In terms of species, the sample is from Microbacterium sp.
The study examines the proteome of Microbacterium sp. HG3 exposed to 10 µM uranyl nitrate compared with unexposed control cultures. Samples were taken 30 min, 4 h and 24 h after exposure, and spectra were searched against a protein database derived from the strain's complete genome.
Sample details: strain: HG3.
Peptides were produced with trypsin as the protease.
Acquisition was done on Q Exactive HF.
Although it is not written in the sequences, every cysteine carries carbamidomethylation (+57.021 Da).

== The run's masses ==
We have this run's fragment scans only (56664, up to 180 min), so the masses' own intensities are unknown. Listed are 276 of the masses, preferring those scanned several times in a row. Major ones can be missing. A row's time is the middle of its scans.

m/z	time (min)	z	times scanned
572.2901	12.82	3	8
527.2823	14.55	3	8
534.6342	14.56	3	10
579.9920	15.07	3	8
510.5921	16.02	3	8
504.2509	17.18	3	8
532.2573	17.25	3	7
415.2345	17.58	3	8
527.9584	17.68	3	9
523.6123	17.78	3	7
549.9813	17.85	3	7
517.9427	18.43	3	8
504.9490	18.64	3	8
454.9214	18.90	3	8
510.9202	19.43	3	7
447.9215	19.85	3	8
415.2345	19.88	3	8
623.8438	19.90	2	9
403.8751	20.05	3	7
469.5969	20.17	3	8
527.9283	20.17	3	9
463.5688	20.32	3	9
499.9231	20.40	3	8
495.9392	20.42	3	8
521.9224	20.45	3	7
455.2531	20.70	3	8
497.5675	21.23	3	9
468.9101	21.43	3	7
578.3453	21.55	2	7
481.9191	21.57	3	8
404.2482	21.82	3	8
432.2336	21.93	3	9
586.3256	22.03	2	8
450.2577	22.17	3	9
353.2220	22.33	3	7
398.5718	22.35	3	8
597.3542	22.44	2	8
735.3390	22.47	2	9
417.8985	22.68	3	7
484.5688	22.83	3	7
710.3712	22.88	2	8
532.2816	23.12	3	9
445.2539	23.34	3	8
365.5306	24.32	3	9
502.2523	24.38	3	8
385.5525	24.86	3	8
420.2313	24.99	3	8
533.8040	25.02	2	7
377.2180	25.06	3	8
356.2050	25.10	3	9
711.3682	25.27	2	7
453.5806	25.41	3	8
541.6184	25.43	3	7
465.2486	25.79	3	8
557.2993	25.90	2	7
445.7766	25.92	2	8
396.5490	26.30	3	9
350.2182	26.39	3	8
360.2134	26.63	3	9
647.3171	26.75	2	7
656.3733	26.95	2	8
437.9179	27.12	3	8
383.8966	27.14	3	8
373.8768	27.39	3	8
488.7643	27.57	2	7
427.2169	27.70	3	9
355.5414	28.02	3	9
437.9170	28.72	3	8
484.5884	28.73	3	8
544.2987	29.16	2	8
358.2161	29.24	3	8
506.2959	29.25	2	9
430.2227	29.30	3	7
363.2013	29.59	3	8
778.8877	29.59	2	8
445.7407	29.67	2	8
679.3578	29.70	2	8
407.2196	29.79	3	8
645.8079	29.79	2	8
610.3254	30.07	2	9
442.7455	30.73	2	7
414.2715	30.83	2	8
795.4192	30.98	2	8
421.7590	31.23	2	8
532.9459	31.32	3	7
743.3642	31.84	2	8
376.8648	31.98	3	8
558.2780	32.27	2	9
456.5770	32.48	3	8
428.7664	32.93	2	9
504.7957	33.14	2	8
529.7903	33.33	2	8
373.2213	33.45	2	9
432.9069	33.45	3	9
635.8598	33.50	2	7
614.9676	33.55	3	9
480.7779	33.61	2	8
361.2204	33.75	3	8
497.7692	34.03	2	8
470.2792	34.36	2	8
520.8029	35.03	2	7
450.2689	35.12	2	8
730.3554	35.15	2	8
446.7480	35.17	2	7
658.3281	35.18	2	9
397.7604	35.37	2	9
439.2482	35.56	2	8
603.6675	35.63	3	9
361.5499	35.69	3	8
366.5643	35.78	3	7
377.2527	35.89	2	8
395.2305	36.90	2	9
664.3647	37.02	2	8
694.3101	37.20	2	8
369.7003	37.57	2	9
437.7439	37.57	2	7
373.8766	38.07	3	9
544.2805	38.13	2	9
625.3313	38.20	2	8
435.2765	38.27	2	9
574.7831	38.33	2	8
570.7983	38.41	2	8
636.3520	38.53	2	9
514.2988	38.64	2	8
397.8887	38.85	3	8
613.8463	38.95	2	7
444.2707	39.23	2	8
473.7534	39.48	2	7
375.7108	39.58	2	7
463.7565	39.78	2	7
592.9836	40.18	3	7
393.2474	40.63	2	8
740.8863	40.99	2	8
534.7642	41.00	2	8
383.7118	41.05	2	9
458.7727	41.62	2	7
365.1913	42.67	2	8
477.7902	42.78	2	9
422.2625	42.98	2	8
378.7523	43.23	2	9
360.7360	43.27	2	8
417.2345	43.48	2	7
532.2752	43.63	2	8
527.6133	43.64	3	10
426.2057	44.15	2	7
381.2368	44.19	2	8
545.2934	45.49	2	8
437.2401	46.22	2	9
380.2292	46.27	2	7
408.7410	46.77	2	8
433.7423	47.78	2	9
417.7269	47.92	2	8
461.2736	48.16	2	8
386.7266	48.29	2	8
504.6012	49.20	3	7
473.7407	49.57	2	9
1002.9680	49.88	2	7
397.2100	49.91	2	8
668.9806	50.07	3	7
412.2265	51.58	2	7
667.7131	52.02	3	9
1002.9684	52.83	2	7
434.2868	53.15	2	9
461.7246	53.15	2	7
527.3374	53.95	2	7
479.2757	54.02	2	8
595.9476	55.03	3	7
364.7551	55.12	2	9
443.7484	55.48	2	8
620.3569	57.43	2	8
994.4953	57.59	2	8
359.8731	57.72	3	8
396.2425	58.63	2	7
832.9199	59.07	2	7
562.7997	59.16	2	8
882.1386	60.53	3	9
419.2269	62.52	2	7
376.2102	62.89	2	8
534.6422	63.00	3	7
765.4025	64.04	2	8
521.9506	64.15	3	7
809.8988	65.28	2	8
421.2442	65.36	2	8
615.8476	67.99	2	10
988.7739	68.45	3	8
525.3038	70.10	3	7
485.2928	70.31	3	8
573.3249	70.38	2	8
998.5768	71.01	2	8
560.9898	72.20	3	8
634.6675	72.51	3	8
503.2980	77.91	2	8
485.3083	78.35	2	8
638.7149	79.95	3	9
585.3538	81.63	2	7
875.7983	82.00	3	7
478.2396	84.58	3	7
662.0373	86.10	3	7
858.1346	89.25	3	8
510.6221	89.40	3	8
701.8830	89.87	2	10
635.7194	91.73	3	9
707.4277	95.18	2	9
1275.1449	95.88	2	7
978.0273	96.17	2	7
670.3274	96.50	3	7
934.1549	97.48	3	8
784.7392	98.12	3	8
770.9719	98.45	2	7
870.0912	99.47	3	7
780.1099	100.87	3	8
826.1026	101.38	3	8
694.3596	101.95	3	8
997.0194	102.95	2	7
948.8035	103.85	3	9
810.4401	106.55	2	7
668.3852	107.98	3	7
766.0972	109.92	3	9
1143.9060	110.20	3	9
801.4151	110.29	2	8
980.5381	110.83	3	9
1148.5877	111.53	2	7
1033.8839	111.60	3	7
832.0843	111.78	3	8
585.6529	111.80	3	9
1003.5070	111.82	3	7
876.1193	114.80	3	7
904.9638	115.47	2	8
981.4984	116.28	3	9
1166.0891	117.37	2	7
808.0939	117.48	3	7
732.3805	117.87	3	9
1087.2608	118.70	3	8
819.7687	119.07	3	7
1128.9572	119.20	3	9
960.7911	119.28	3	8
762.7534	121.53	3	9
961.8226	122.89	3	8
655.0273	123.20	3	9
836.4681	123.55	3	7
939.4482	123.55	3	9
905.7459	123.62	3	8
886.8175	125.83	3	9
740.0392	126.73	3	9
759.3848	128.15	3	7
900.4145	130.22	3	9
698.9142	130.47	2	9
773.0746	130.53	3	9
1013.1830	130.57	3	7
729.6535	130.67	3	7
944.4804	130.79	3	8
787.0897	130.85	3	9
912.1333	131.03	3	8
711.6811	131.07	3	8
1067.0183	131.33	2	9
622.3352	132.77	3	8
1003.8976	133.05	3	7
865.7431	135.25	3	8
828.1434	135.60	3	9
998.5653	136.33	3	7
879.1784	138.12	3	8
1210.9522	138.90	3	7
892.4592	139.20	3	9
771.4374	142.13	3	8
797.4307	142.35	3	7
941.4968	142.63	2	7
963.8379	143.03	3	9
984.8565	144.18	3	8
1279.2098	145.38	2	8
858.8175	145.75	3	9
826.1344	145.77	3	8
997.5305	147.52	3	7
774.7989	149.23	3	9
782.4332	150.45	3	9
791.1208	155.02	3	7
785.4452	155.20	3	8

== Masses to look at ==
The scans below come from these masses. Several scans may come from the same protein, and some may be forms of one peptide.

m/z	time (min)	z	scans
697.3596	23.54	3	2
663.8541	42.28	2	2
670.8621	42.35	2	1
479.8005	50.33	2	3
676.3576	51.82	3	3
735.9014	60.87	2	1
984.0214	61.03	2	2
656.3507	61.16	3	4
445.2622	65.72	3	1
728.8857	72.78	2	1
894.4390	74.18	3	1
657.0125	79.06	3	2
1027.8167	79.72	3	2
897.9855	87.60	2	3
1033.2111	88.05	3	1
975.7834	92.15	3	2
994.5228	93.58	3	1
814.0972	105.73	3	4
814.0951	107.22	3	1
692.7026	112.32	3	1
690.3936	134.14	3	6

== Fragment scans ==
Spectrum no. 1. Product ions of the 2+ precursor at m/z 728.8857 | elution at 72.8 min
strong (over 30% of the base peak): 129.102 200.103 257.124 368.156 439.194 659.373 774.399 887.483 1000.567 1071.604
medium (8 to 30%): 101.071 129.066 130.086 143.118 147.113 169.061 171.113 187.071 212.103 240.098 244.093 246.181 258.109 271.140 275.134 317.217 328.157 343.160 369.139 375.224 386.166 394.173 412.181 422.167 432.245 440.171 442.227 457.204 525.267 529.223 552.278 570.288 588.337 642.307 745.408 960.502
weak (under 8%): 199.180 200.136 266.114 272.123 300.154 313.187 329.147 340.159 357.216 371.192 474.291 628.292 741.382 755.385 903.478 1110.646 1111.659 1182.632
Ranking:
1) EGAQALIDAGVDAVK, probability 0.99
Source protein: IMP dehydrogenase (guaB, A0ACD4B9H0, Microbacterium maritypicum)
Assigned peaks: 101.071 (imm(Q)), 129.066 (internal GA), 129.102 (y_1-H2O), 130.086 (y_1-NH3), 143.118 (internal AV-CO), 147.113 (y_1), 169.061 (b_2-H2O), 171.113 (internal AV), 187.071 (b_2), 200.103 (internal AQ), 240.098 (b_3-H2O), 244.093 (internal DAG), 246.181 (y_2), 257.124 (internal GAQ), 258.109 (b_3), 271.140 (internal AQA), 272.123 (internal GVD), 300.154 (internal IDA), 313.187 (internal QAL), 317.217 (y_3), 343.160 (internal DAGV), 368.156 (b_4-H2O), 369.139 (b_4-NH3), 386.166 (b_4), 432.245 (y_4), 439.194 (b_5-H2O), 457.204 (b_5), 552.278 (b_6-H2O), 570.288 (b_6), 588.337 (y_6), 659.373 (y_7), 774.399 (y_8), 887.483 (y_9), 1000.567 (y_10), 1071.604 (y_11), 1182.632 (y_12-NH3)
Probable co-eluting peptide: AKLILTNEVAGLGSAGDVVEVK [z=3] - 375.224 (y_3), 474.291 (y_4), 745.408 (y_7), 903.478 (y_9), 960.502 (y_10), 1110.646 (b_11)

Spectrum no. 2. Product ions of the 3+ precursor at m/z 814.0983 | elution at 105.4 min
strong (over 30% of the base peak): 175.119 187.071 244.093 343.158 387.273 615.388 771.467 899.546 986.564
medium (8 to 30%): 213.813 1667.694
Ranking:
1) DAGVDVLVVDTANGQSQGVIDLVR, probability 0.90
Source protein: IMP dehydrogenase (guaB, A0ACD4B9H0, Microbacterium maritypicum)
Assigned peaks: 175.119 (y_1), 187.071 (b_2), 244.093 (b_3), 343.158 (b_4), 387.273 (y_3), 615.388 (y_5), 771.467 (y_7), 899.546 (y_8), 986.564 (y_9)

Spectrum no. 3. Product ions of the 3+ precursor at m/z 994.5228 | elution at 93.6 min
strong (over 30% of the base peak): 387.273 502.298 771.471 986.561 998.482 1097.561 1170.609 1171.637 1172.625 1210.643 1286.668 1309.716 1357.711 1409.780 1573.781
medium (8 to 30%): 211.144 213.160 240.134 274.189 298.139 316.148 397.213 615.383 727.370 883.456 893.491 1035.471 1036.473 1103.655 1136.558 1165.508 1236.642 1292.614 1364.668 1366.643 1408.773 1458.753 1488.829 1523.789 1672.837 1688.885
Relative to scan 2, the neutral mass is about 541.27 Da heavier. Shared peaks include that scan's y_3, y_5, y_7 and y_9.
Ranking:
1) AEALRDAGVDVLVVDTAN(+0.98)GQSQGVIDLVR, probability 0.85
2) AEALRDAGVDVLVVDTANGQ(+0.98)SQGVIDLVR, probability 0.15
Same sequence; the site is what is uncertain.
Source protein: IMP dehydrogenase (guaB, A0ACD4B9H0, Microbacterium maritypicum)
Assigned peaks (top candidate): 213.160 (internal VL), 274.189 (y_2), 298.139 (internal VDT-H2O), 316.148 (internal VDT), 387.273 (y_3), 502.298 (y_4), 615.383 (y_5), 727.370 (b_7), 771.471 (y_7), 883.456 (b_9), 986.561 (y_9), 998.482 (b_10), 1097.561 (b_11), 1171.637 (y_11), 1210.643 (b_12), 1286.668 (y_12), 1309.716 (b_13), 1357.711 (y_13), 1408.773 (b_14), 1458.753 (y_14), 1523.789 (b_15), 1573.781 (y_15), 1672.837 (y_16)

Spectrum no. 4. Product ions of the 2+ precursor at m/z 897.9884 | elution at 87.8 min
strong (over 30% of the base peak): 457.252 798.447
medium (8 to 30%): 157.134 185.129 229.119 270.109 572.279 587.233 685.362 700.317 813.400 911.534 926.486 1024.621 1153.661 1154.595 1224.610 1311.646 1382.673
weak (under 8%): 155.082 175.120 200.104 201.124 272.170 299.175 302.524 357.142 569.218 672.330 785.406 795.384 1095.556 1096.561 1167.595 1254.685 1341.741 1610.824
Ranking:
1) LAPGDSTELLILDPQGR, probability 0.99
Assigned peaks: 155.082 (internal PG), 157.134 (a_2), 175.120 (y_1), 185.129 (b_2), 201.124 (internal LD-CO), 229.119 (internal LD), 270.109 (internal PGD), 357.142 (internal PGDS), 457.252 (y_4), 572.279 (y_5), 587.233 (internal PGDSTE), 685.362 (y_6), 798.447 (y_7), 911.534 (y_8), 1024.621 (y_9), 1153.661 (y_10), 1341.741 (y_12), 1610.824 (y_15)

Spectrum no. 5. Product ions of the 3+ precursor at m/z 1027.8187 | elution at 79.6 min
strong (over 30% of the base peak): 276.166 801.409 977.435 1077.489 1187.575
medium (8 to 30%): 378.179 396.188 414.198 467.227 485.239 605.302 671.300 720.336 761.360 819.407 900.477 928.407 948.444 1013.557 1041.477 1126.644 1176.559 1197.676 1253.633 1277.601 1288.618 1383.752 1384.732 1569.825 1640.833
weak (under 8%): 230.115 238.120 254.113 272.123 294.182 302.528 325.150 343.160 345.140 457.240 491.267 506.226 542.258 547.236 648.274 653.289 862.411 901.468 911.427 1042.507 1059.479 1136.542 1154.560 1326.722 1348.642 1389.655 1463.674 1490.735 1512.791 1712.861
Ranking:
1) RSESGMITDPITTTQDATVEEVDNLCAK, probability 0.99
Source protein: IMP dehydrogenase (guaB, A0ACD4B9H0, Microbacterium maritypicum)
Assigned peaks: 345.140 (internal TQD), 378.179 (y_3), 491.267 (y_4), 605.302 (y_5), 648.274 (b_6), 720.336 (y_6), 761.360 (b_7), 819.407 (y_7), 862.411 (b_8), 948.444 (y_8), 977.435 (b_9), 1059.479 (y_9-H2O), 1077.489 (y_9), 1176.559 (y_10), 1187.575 (b_11), 1277.601 (y_11), 1288.618 (b_12), 1348.642 (y_12), 1389.655 (b_13), 1463.674 (y_13), 1490.735 (b_14)
Probable co-eluting peptide: SPSAAAGEGEALLVPVVDDTR [z=2] - 272.123 (b_3), 276.166 (y_2), 343.160 (b_4), 414.198 (b_5), 485.239 (b_6), 542.258 (b_7), 671.300 (b_8), 801.409 (y_7), 900.477 (y_8), 928.407 (b_11), 1013.557 (y_9), 1126.644 (y_10), 1197.676 (y_11), 1253.633 (b_14), 1326.722 (y_12), 1383.752 (y_13), 1512.791 (y_14)

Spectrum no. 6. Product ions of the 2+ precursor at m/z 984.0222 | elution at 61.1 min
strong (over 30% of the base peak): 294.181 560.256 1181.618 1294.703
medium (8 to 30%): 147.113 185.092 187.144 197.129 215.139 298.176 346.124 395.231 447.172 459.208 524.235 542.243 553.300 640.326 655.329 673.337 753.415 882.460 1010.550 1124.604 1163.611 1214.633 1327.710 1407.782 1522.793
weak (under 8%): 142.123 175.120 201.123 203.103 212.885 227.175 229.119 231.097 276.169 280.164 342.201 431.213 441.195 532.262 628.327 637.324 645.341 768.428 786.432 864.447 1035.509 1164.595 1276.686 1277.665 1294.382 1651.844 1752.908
Ranking:
1) ITTEDIIGNKEISGTTFK, probability 0.99
Assigned peaks: 147.113 (y_1), 185.092 (internal TT-H2O), 187.144 (a_2), 197.129 (b_2-H2O), 201.123 (internal IS), 203.103 (internal TT), 215.139 (b_2), 227.175 (internal II), 229.119 (internal DI), 231.097 (internal TE), 276.169 (y_2-H2O), 294.181 (y_2), 298.176 (b_3-H2O), 342.201 (internal DII), 346.124 (internal TED), 395.231 (y_3), 447.172 (internal TTED), 459.208 (internal TEDI), 532.262 (a_5), 542.243 (b_5-H2O), 553.300 (y_5), 560.256 (b_5), 640.326 (y_6), 645.341 (a_6), 655.329 (b_6-H2O), 673.337 (b_6), 753.415 (y_7), 768.428 (b_7-H2O), 786.432 (b_7), 864.447 (y_8-H2O), 882.460 (y_8), 1010.550 (y_9), 1124.604 (y_10), 1163.611 (y_11-H2O), 1164.595 (y_11-NH3), 1181.618 (y_11), 1214.633 (b_11), 1276.686 (y_12-H2O), 1277.665 (y_12-NH3), 1294.703 (y_12), 1327.710 (b_12), 1407.782 (y_13), 1522.793 (y_14), 1651.844 (y_15), 1752.908 (y_16)

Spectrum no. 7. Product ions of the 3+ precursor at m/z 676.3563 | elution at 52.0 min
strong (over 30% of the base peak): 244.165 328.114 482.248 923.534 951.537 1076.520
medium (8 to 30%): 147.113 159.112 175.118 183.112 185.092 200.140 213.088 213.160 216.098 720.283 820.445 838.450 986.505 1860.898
Ranking:
1) RSTHVGLSLPDDSAYALPK, probability 0.90
Assigned peaks: 147.113 (y_1), 185.092 (internal PD-CO), 213.088 (internal PD), 244.165 (y_2), 328.114 (internal PDD), 482.248 (b_4), 820.445 (b_8-H2O), 838.450 (b_8), 951.537 (b_9), 1076.520 (y_10)

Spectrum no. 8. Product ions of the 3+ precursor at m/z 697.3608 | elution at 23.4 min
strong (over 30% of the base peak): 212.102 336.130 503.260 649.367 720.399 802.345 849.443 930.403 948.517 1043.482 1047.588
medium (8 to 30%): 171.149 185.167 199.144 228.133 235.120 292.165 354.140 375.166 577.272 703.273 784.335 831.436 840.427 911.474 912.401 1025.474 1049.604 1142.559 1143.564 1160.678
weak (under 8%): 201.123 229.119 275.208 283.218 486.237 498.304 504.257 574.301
Ranking:
1) ESHPHDVQIVVEAPNYKK, probability 0.99
Source protein: IMP dehydrogenase (guaB, A0ACD4B9H0, Microbacterium maritypicum)
Assigned peaks: 171.149 (internal VV-CO), 199.144 (internal VV), 201.123 (internal VE-CO), 212.102 (internal PN), 228.133 (internal VQ), 229.119 (internal VE), 235.120 (internal HP), 275.208 (y_2), 292.165 (internal YK), 336.130 (b_3-H2O), 354.140 (b_3), 375.166 (internal PNY), 503.260 (internal PNYK), 577.272 (internal PHDVQ), 649.367 (y_5), 703.273 (b_6), 720.399 (y_6), 784.335 (b_7-H2O), 802.345 (b_7), 831.436 (y_7-H2O), 849.443 (y_7), 912.401 (b_8-H2O), 930.403 (b_8), 948.517 (y_8), 1025.474 (b_9-H2O), 1043.482 (b_9), 1047.588 (y_9), 1142.559 (b_10), 1143.564 (b_10 isotope), 1160.678 (y_10)

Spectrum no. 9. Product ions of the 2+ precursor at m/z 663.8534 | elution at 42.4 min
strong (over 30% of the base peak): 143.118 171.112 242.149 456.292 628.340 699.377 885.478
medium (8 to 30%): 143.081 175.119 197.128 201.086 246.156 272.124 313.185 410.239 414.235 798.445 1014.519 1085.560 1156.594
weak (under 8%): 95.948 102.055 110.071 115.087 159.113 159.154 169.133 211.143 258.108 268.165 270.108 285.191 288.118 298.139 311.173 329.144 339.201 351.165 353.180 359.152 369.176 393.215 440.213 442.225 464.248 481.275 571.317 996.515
Ranking:
1) GIAAESVAGDPIAR, probability 0.99
Assigned peaks: 102.055 (imm(E)), 115.087 (internal AA-CO), 143.081 (internal AA), 143.118 (a_2), 171.112 (b_2), 175.119 (y_1), 201.086 (internal AE), 211.143 (internal PI), 242.149 (b_3), 246.156 (y_2), 270.108 (internal GDP), 272.124 (internal AAE), 285.191 (a_4), 288.118 (internal AES), 313.185 (b_4), 414.235 (a_5), 442.225 (b_5), 456.292 (y_4), 571.317 (y_5), 798.445 (y_8), 885.478 (y_9), 996.515 (y_10-H2O), 1014.519 (y_10), 1085.560 (y_11), 1156.594 (y_12)

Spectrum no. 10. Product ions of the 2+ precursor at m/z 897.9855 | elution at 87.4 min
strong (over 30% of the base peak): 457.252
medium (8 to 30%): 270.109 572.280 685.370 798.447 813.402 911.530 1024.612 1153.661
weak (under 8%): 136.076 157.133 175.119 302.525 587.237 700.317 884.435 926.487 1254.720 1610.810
Same precursor as scan 4 and at about the same time. Recurring here: that scan's y_1, y_4, y_5, y_6, y_7, y_8, y_9 and y_10.
Ranking:
1) LAPGDSTELLILDPQGR, probability 0.99
Assigned peaks: 157.133 (a_2), 175.119 (y_1), 270.109 (internal PGD), 457.252 (y_4), 572.280 (y_5), 685.370 (y_6), 798.447 (y_7), 884.435 (b_9), 911.530 (y_8), 1024.612 (y_9), 1153.661 (y_10), 1254.720 (y_11)

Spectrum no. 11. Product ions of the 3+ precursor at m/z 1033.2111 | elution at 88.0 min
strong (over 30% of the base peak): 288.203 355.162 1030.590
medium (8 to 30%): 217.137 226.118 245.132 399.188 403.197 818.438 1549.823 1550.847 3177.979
Ranking:
1) MLGTPQEPVPATEPVPGIHDLVGVTGTDLR via the M+1 peak, probability 0.60
2) another sequence or form, probability 0.40
Assigned peaks: 217.137 (a_2), 226.118 (internal PQ), 245.132 (b_2), 288.203 (y_2), 355.162 (internal PQE), 399.188 (internal PATE), 403.197 (b_4), 818.438 (y_8), 1030.590 (y_10), 1549.823 (y_15)

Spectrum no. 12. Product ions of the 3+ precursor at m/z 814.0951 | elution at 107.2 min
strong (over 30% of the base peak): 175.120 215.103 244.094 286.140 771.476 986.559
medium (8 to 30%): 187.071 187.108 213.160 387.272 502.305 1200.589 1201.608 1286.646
Same precursor as scan 2, but 2 min later. Recurring here: that scan's b_2, b_3, y_1, y_3, y_7 and y_9.
Ranking:
1) DAGVDVLVVDTANGQSQGVIDLVR, probability 0.90
Source protein: IMP dehydrogenase (guaB, A0ACD4B9H0, Microbacterium maritypicum)
Assigned peaks: 175.120 (y_1), 187.071 (b_2), 187.108 (internal VD-CO), 213.160 (internal VL), 215.103 (internal VD), 244.094 (b_3), 387.272 (y_3), 502.305 (y_4), 771.476 (y_7), 986.559 (y_9)

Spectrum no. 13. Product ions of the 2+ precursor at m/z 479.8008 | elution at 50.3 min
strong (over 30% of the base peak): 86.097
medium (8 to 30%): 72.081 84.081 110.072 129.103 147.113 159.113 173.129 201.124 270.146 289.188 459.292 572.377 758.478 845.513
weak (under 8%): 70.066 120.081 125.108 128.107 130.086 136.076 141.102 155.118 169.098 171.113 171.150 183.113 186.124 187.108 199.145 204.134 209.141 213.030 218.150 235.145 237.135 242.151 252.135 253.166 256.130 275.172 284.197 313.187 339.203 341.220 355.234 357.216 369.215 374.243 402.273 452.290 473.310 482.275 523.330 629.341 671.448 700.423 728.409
Ranking:
1) LSSVLGLAAK, probability 0.99
Assigned peaks: 72.081 (imm(V)), 84.081 (imm(K-NH3)), 86.097 (imm(L/I)), 129.103 (y_1-H2O), 130.086 (y_1-NH3), 147.113 (y_1), 159.113 (internal SV-CO), 169.098 (internal SV-H2O), 171.113 (internal LG), 173.129 (a_2), 183.113 (b_2-H2O), 187.108 (internal SV), 201.124 (b_2), 218.150 (y_2), 242.151 (internal GLA), 270.146 (b_3-H2O), 284.197 (internal LGL), 289.188 (y_3), 313.187 (internal GLAA), 355.234 (internal LGLA), 357.216 (internal SVLG), 369.215 (b_4-H2O), 402.273 (y_4), 459.292 (y_5), 572.377 (y_6), 671.448 (y_7), 758.478 (y_8), 845.513 (y_9)

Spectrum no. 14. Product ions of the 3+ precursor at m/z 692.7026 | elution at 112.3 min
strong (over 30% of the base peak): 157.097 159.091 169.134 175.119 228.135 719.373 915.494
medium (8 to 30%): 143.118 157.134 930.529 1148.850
Ranking:
1) GVAVQINAFNFPVWGSLEK, probability 0.60
2) another sequence or form, probability 0.40
Assigned peaks: 157.097 (b_2), 159.091 (imm(W)), 228.135 (b_3), 719.373 (y_6), 915.494 (y_8)

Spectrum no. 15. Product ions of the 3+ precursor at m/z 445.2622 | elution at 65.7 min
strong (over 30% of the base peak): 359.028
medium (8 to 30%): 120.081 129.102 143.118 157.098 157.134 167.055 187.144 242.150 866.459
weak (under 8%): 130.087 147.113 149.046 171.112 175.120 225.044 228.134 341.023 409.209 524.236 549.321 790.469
Ranking:
1) LAGLITIKDFDK, probability 0.90
Source protein: IMP dehydrogenase (guaB, A0ACD4B9H0, Microbacterium maritypicum)
Assigned peaks: 120.081 (imm(F)), 129.102 (y_1-H2O), 130.087 (y_1-NH3), 147.113 (y_1), 157.134 (a_2), 242.150 (b_3), 409.209 (y_3), 524.236 (y_4), 866.459 (y_7)

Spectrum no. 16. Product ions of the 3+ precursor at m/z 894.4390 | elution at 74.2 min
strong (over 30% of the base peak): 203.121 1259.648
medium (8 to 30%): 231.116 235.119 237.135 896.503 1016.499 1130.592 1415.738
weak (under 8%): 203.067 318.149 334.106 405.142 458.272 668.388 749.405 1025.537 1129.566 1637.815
Ranking:
1) VMSDASQALTDFGVPHEVEVVSAHR, probability 0.90
Assigned peaks: 203.067 (internal SD), 203.121 (a_2), 231.116 (b_2), 235.119 (internal PH), 318.149 (b_3), 334.106 (internal MSD), 405.142 (internal MSDA), 668.388 (y_6), 896.503 (y_8), 1025.537 (y_9), 1259.648 (y_11), 1415.738 (y_13)

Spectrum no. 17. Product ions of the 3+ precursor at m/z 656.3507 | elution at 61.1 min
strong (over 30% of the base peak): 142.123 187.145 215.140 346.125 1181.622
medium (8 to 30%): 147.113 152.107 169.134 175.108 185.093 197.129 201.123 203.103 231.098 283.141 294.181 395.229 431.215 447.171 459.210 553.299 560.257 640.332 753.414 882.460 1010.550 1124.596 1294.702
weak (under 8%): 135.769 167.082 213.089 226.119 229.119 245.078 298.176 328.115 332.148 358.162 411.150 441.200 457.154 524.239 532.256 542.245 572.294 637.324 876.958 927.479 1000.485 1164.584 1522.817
Same neutral mass as scan 6, at another charge and at about the same time. Shared peaks include that scan's y_6, y_7, y_8, y_9, y_10, y_11, y_12 and y_14.
Ranking:
1) ITTEDIIGNKEISGTTFK, probability 0.99
Assigned peaks: 147.113 (y_1), 175.108 (internal TT-CO), 185.093 (internal TT-H2O), 187.145 (a_2), 197.129 (b_2-H2O), 201.123 (internal IS), 203.103 (internal TT), 213.089 (internal TE-H2O), 215.140 (b_2), 229.119 (internal DI), 231.098 (internal TE), 245.078 (internal ED), 294.181 (y_2), 298.176 (b_3-H2O), 328.115 (internal TED-H2O), 332.148 (internal TTE), 346.125 (internal TED), 358.162 (internal EDI), 395.229 (y_3), 447.171 (internal TTED), 459.210 (internal TEDI), 542.245 (b_5-H2O), 553.299 (y_5), 560.257 (b_5), 640.332 (y_6), 753.414 (y_7), 876.958 (y_16(2+)), 882.460 (y_8), 927.479 (y_17(2+)), 1010.550 (y_9), 1124.596 (y_10), 1164.584 (y_11-NH3), 1181.622 (y_11), 1294.702 (y_12), 1522.817 (y_14)

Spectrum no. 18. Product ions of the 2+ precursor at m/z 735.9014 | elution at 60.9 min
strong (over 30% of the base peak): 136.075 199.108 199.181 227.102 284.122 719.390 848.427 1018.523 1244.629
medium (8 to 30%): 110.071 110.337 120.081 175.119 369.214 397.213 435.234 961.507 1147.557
Ranking:
1) LIPEGIEGQVPYR, probability 0.99
Source protein: IMP dehydrogenase (guaB, A0ACD4B9H0, Microbacterium maritypicum)
Assigned peaks: 136.075 (imm(Y)), 175.119 (y_1), 199.108 (internal PE-CO), 199.181 (a_2), 227.102 (internal PE), 284.122 (internal PEG), 435.234 (y_3), 719.390 (y_6), 848.427 (y_7), 961.507 (y_8), 1018.523 (y_9), 1147.557 (y_10), 1244.629 (y_11)

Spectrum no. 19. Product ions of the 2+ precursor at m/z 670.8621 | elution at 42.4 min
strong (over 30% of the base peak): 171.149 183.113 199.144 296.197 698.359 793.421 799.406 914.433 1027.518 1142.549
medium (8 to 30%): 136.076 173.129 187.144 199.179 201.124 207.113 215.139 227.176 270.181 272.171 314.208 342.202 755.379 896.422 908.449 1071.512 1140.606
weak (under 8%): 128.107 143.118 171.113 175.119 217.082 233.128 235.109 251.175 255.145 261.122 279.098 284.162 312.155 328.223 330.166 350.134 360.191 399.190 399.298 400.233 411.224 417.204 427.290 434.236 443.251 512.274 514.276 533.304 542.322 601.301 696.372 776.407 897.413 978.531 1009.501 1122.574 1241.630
Ranking:
1) VTLLDTPSGGGAPR, probability 0.99
Assigned peaks: 173.129 (a_2), 175.119 (y_1), 183.113 (b_2-H2O), 187.144 (internal TL-CO), 199.179 (internal LL-CO), 201.124 (b_2), 215.139 (internal TL), 217.082 (internal DT), 227.176 (internal LL), 255.145 (y_2-NH3), 272.171 (y_2), 296.197 (b_3-H2O), 312.155 (internal LDT-H2O), 314.208 (b_3), 328.223 (internal TLL), 330.166 (internal LDT), 342.202 (internal LLD), 399.298 (a_4), 400.233 (y_4), 427.290 (b_4), 443.251 (internal TLLD), 514.276 (y_6), 542.322 (b_5), 601.301 (y_7), 698.359 (y_8), 799.406 (y_9), 896.422 (y_10-H2O), 897.413 (y_10-NH3), 914.433 (y_10), 1009.501 (y_11-H2O), 1027.518 (y_11), 1140.606 (y_12)
Probable co-eluting peptide: VVAYDPYVTSAR [z=2] - 199.144 (b_2), 270.181 (b_3), 434.236 (y_4), 533.304 (y_5), 696.372 (y_6), 793.421 (y_7), 908.449 (y_8), 1071.512 (y_9), 1142.549 (y_10)

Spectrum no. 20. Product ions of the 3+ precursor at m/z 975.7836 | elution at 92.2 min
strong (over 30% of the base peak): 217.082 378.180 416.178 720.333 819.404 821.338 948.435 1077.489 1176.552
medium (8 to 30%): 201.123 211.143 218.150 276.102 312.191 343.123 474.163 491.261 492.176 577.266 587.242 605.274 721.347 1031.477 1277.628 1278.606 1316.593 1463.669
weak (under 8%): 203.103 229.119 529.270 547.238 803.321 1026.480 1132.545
Relative to scan 5, this peptide measures about 156.11 Da lighter. Shared peaks include that scan's y_3, y_4, y_6, y_7, y_8, y_9, y_10 and y_13. Moved by the same mass: that scan's b_6 to 492.176 (b_5 here), b_9 to 821.338 (b_8 here), b_11 to 1031.477 (b_10 here).
Ranking:
1) SESGMITDPITTTQDATVEEVDNLCAK, probability 0.99
Source protein: IMP dehydrogenase (guaB, A0ACD4B9H0, Microbacterium maritypicum)
Assigned peaks: 201.123 (y_2-NH3), 203.103 (internal TT), 211.143 (internal PI), 217.082 (b_2), 218.150 (y_2), 229.119 (internal VE), 276.102 (internal SGM), 312.191 (internal PIT), 343.123 (b_4-H2O), 378.180 (y_3), 416.178 (internal TQDA), 474.163 (b_5-H2O), 491.261 (y_4), 492.176 (b_5), 587.242 (b_6-H2O), 720.333 (y_6), 803.321 (b_8-H2O), 819.404 (y_7), 821.338 (b_8), 948.435 (y_8), 1031.477 (b_10), 1077.489 (y_9), 1176.552 (y_10), 1316.593 (b_13-H2O), 1463.669 (y_13)

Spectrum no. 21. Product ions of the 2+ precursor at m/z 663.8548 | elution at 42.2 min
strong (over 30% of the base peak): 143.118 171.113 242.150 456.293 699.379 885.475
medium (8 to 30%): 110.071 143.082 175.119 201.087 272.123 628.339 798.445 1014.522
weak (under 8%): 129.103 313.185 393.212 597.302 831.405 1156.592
Same precursor as scan 9 and at about the same time. Shared peaks include that scan's b_3, b_4, y_1, y_4, y_8, y_9, y_10 and y_12.
Ranking:
1) GIAAESVAGDPIAR, probability 0.99
Assigned peaks: 143.082 (internal AA), 143.118 (a_2), 171.113 (b_2), 175.119 (y_1), 201.087 (internal AE), 242.150 (b_3), 272.123 (internal AAE), 313.185 (b_4), 456.293 (y_4), 798.445 (y_8), 885.475 (y_9), 1014.522 (y_10), 1156.592 (y_12)

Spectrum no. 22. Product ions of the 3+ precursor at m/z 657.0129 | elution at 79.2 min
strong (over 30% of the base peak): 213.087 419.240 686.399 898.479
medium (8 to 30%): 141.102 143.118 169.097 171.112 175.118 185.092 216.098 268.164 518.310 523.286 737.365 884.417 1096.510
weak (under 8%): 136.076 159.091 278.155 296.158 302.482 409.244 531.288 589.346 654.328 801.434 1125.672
Ranking: no peptide assigned

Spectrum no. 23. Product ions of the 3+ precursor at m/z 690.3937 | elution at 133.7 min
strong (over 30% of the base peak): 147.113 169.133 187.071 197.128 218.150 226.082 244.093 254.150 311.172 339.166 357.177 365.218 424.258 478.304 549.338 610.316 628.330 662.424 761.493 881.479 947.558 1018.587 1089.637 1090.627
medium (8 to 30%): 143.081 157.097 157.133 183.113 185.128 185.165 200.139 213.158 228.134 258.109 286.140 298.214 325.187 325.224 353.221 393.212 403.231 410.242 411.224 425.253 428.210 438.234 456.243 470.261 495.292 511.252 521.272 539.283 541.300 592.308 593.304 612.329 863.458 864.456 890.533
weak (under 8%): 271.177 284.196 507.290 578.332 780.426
Ranking:
1) ENLVTAPVGVAAGEVIALFAK, probability 0.99
Source protein: IMP dehydrogenase (guaB, A0ACD4B9H0, Microbacterium maritypicum)
Assigned peaks: 143.081 (internal AA), 147.113 (y_1), 157.097 (internal VG), 157.133 (internal IA-CO), 169.133 (internal PV-CO), 183.113 (y_3(2+)), 185.128 (internal IA), 185.165 (internal LV-CO), 187.071 (internal GE), 197.128 (internal PV), 200.139 (y_2-H2O), 213.158 (internal LV), 218.150 (y_2), 226.082 (b_2-H2O), 228.134 (internal NL), 244.093 (b_2), 254.150 (internal PVG), 258.109 (internal AGE), 284.196 (internal VIA), 286.140 (internal GEV), 298.214 (internal IAL), 325.187 (internal APVG), 339.166 (b_3-H2O), 353.221 (internal PVGV), 357.177 (b_3), 365.218 (y_3), 403.231 (internal ALFA), 424.258 (internal PVGVA), 438.234 (b_4-H2O), 456.243 (b_4), 478.304 (y_4), 495.292 (internal PVGVAA), 539.283 (b_5-H2O), 549.338 (y_5), 610.316 (b_6-H2O), 628.330 (b_6), 662.424 (y_6), 761.493 (y_7), 863.458 (b_9-H2O), 864.456 (b_9-NH3), 881.479 (b_9), 890.533 (y_8), 947.558 (y_9), 1018.587 (y_10), 1089.637 (y_11)

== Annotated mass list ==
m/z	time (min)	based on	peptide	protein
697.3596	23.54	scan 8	ESHPHDVQIVVEAPNYKK	guaB
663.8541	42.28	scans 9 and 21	GIAAESVAGDPIAR	-
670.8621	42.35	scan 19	VTLLDTPSGGGAPR	-
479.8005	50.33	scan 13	LSSVLGLAAK	-
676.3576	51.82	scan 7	RSTHVGLSLPDDSAYALPK	-
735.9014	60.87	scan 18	LIPEGIEGQVPYR	guaB
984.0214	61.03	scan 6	ITTEDIIGNKEISGTTFK	-
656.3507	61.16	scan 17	ITTEDIIGNKEISGTTFK	-
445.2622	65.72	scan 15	LAGLITIKDFDK	guaB
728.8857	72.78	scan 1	EGAQALIDAGVDAVK	guaB
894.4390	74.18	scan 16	VMSDASQALTDFGVPHEVEVVSAHR	-
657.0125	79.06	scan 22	unlabelled	-
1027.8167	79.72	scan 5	RSESGMITDPITTTQDATVEEVDNLCAK	guaB
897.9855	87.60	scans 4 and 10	LAPGDSTELLILDPQGR	-
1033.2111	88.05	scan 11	MLGTPQEPVPATEPVPGIHDLVGVTGTDLR via the M+1 peak (uncertain)	-
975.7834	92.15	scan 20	SESGMITDPITTTQDATVEEVDNLCAK	guaB
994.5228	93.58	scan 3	AEALRDAGVDVLVVDTAN(+0.98)GQSQGVIDLVR (site uncertain)	guaB
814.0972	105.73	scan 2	DAGVDVLVVDTANGQSQGVIDLVR	guaB
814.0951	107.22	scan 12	DAGVDVLVVDTANGQSQGVIDLVR	guaB
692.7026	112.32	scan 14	GVAVQINAFNFPVWGSLEK (uncertain)	-
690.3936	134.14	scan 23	ENLVTAPVGVAAGEVIALFAK	guaB

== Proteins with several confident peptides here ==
- Scans 1, 2, 3, 5, 8, 12, 15, 18, 20 and 23: 9 peptides of IMP dehydrogenase (guaB, A0ACD4B9H0, Microbacterium maritypicum). These scans cover residues 91-118, 162-182, 197-208, 239-267, 289-303, 426-438 and 483-500 of its 500 residues.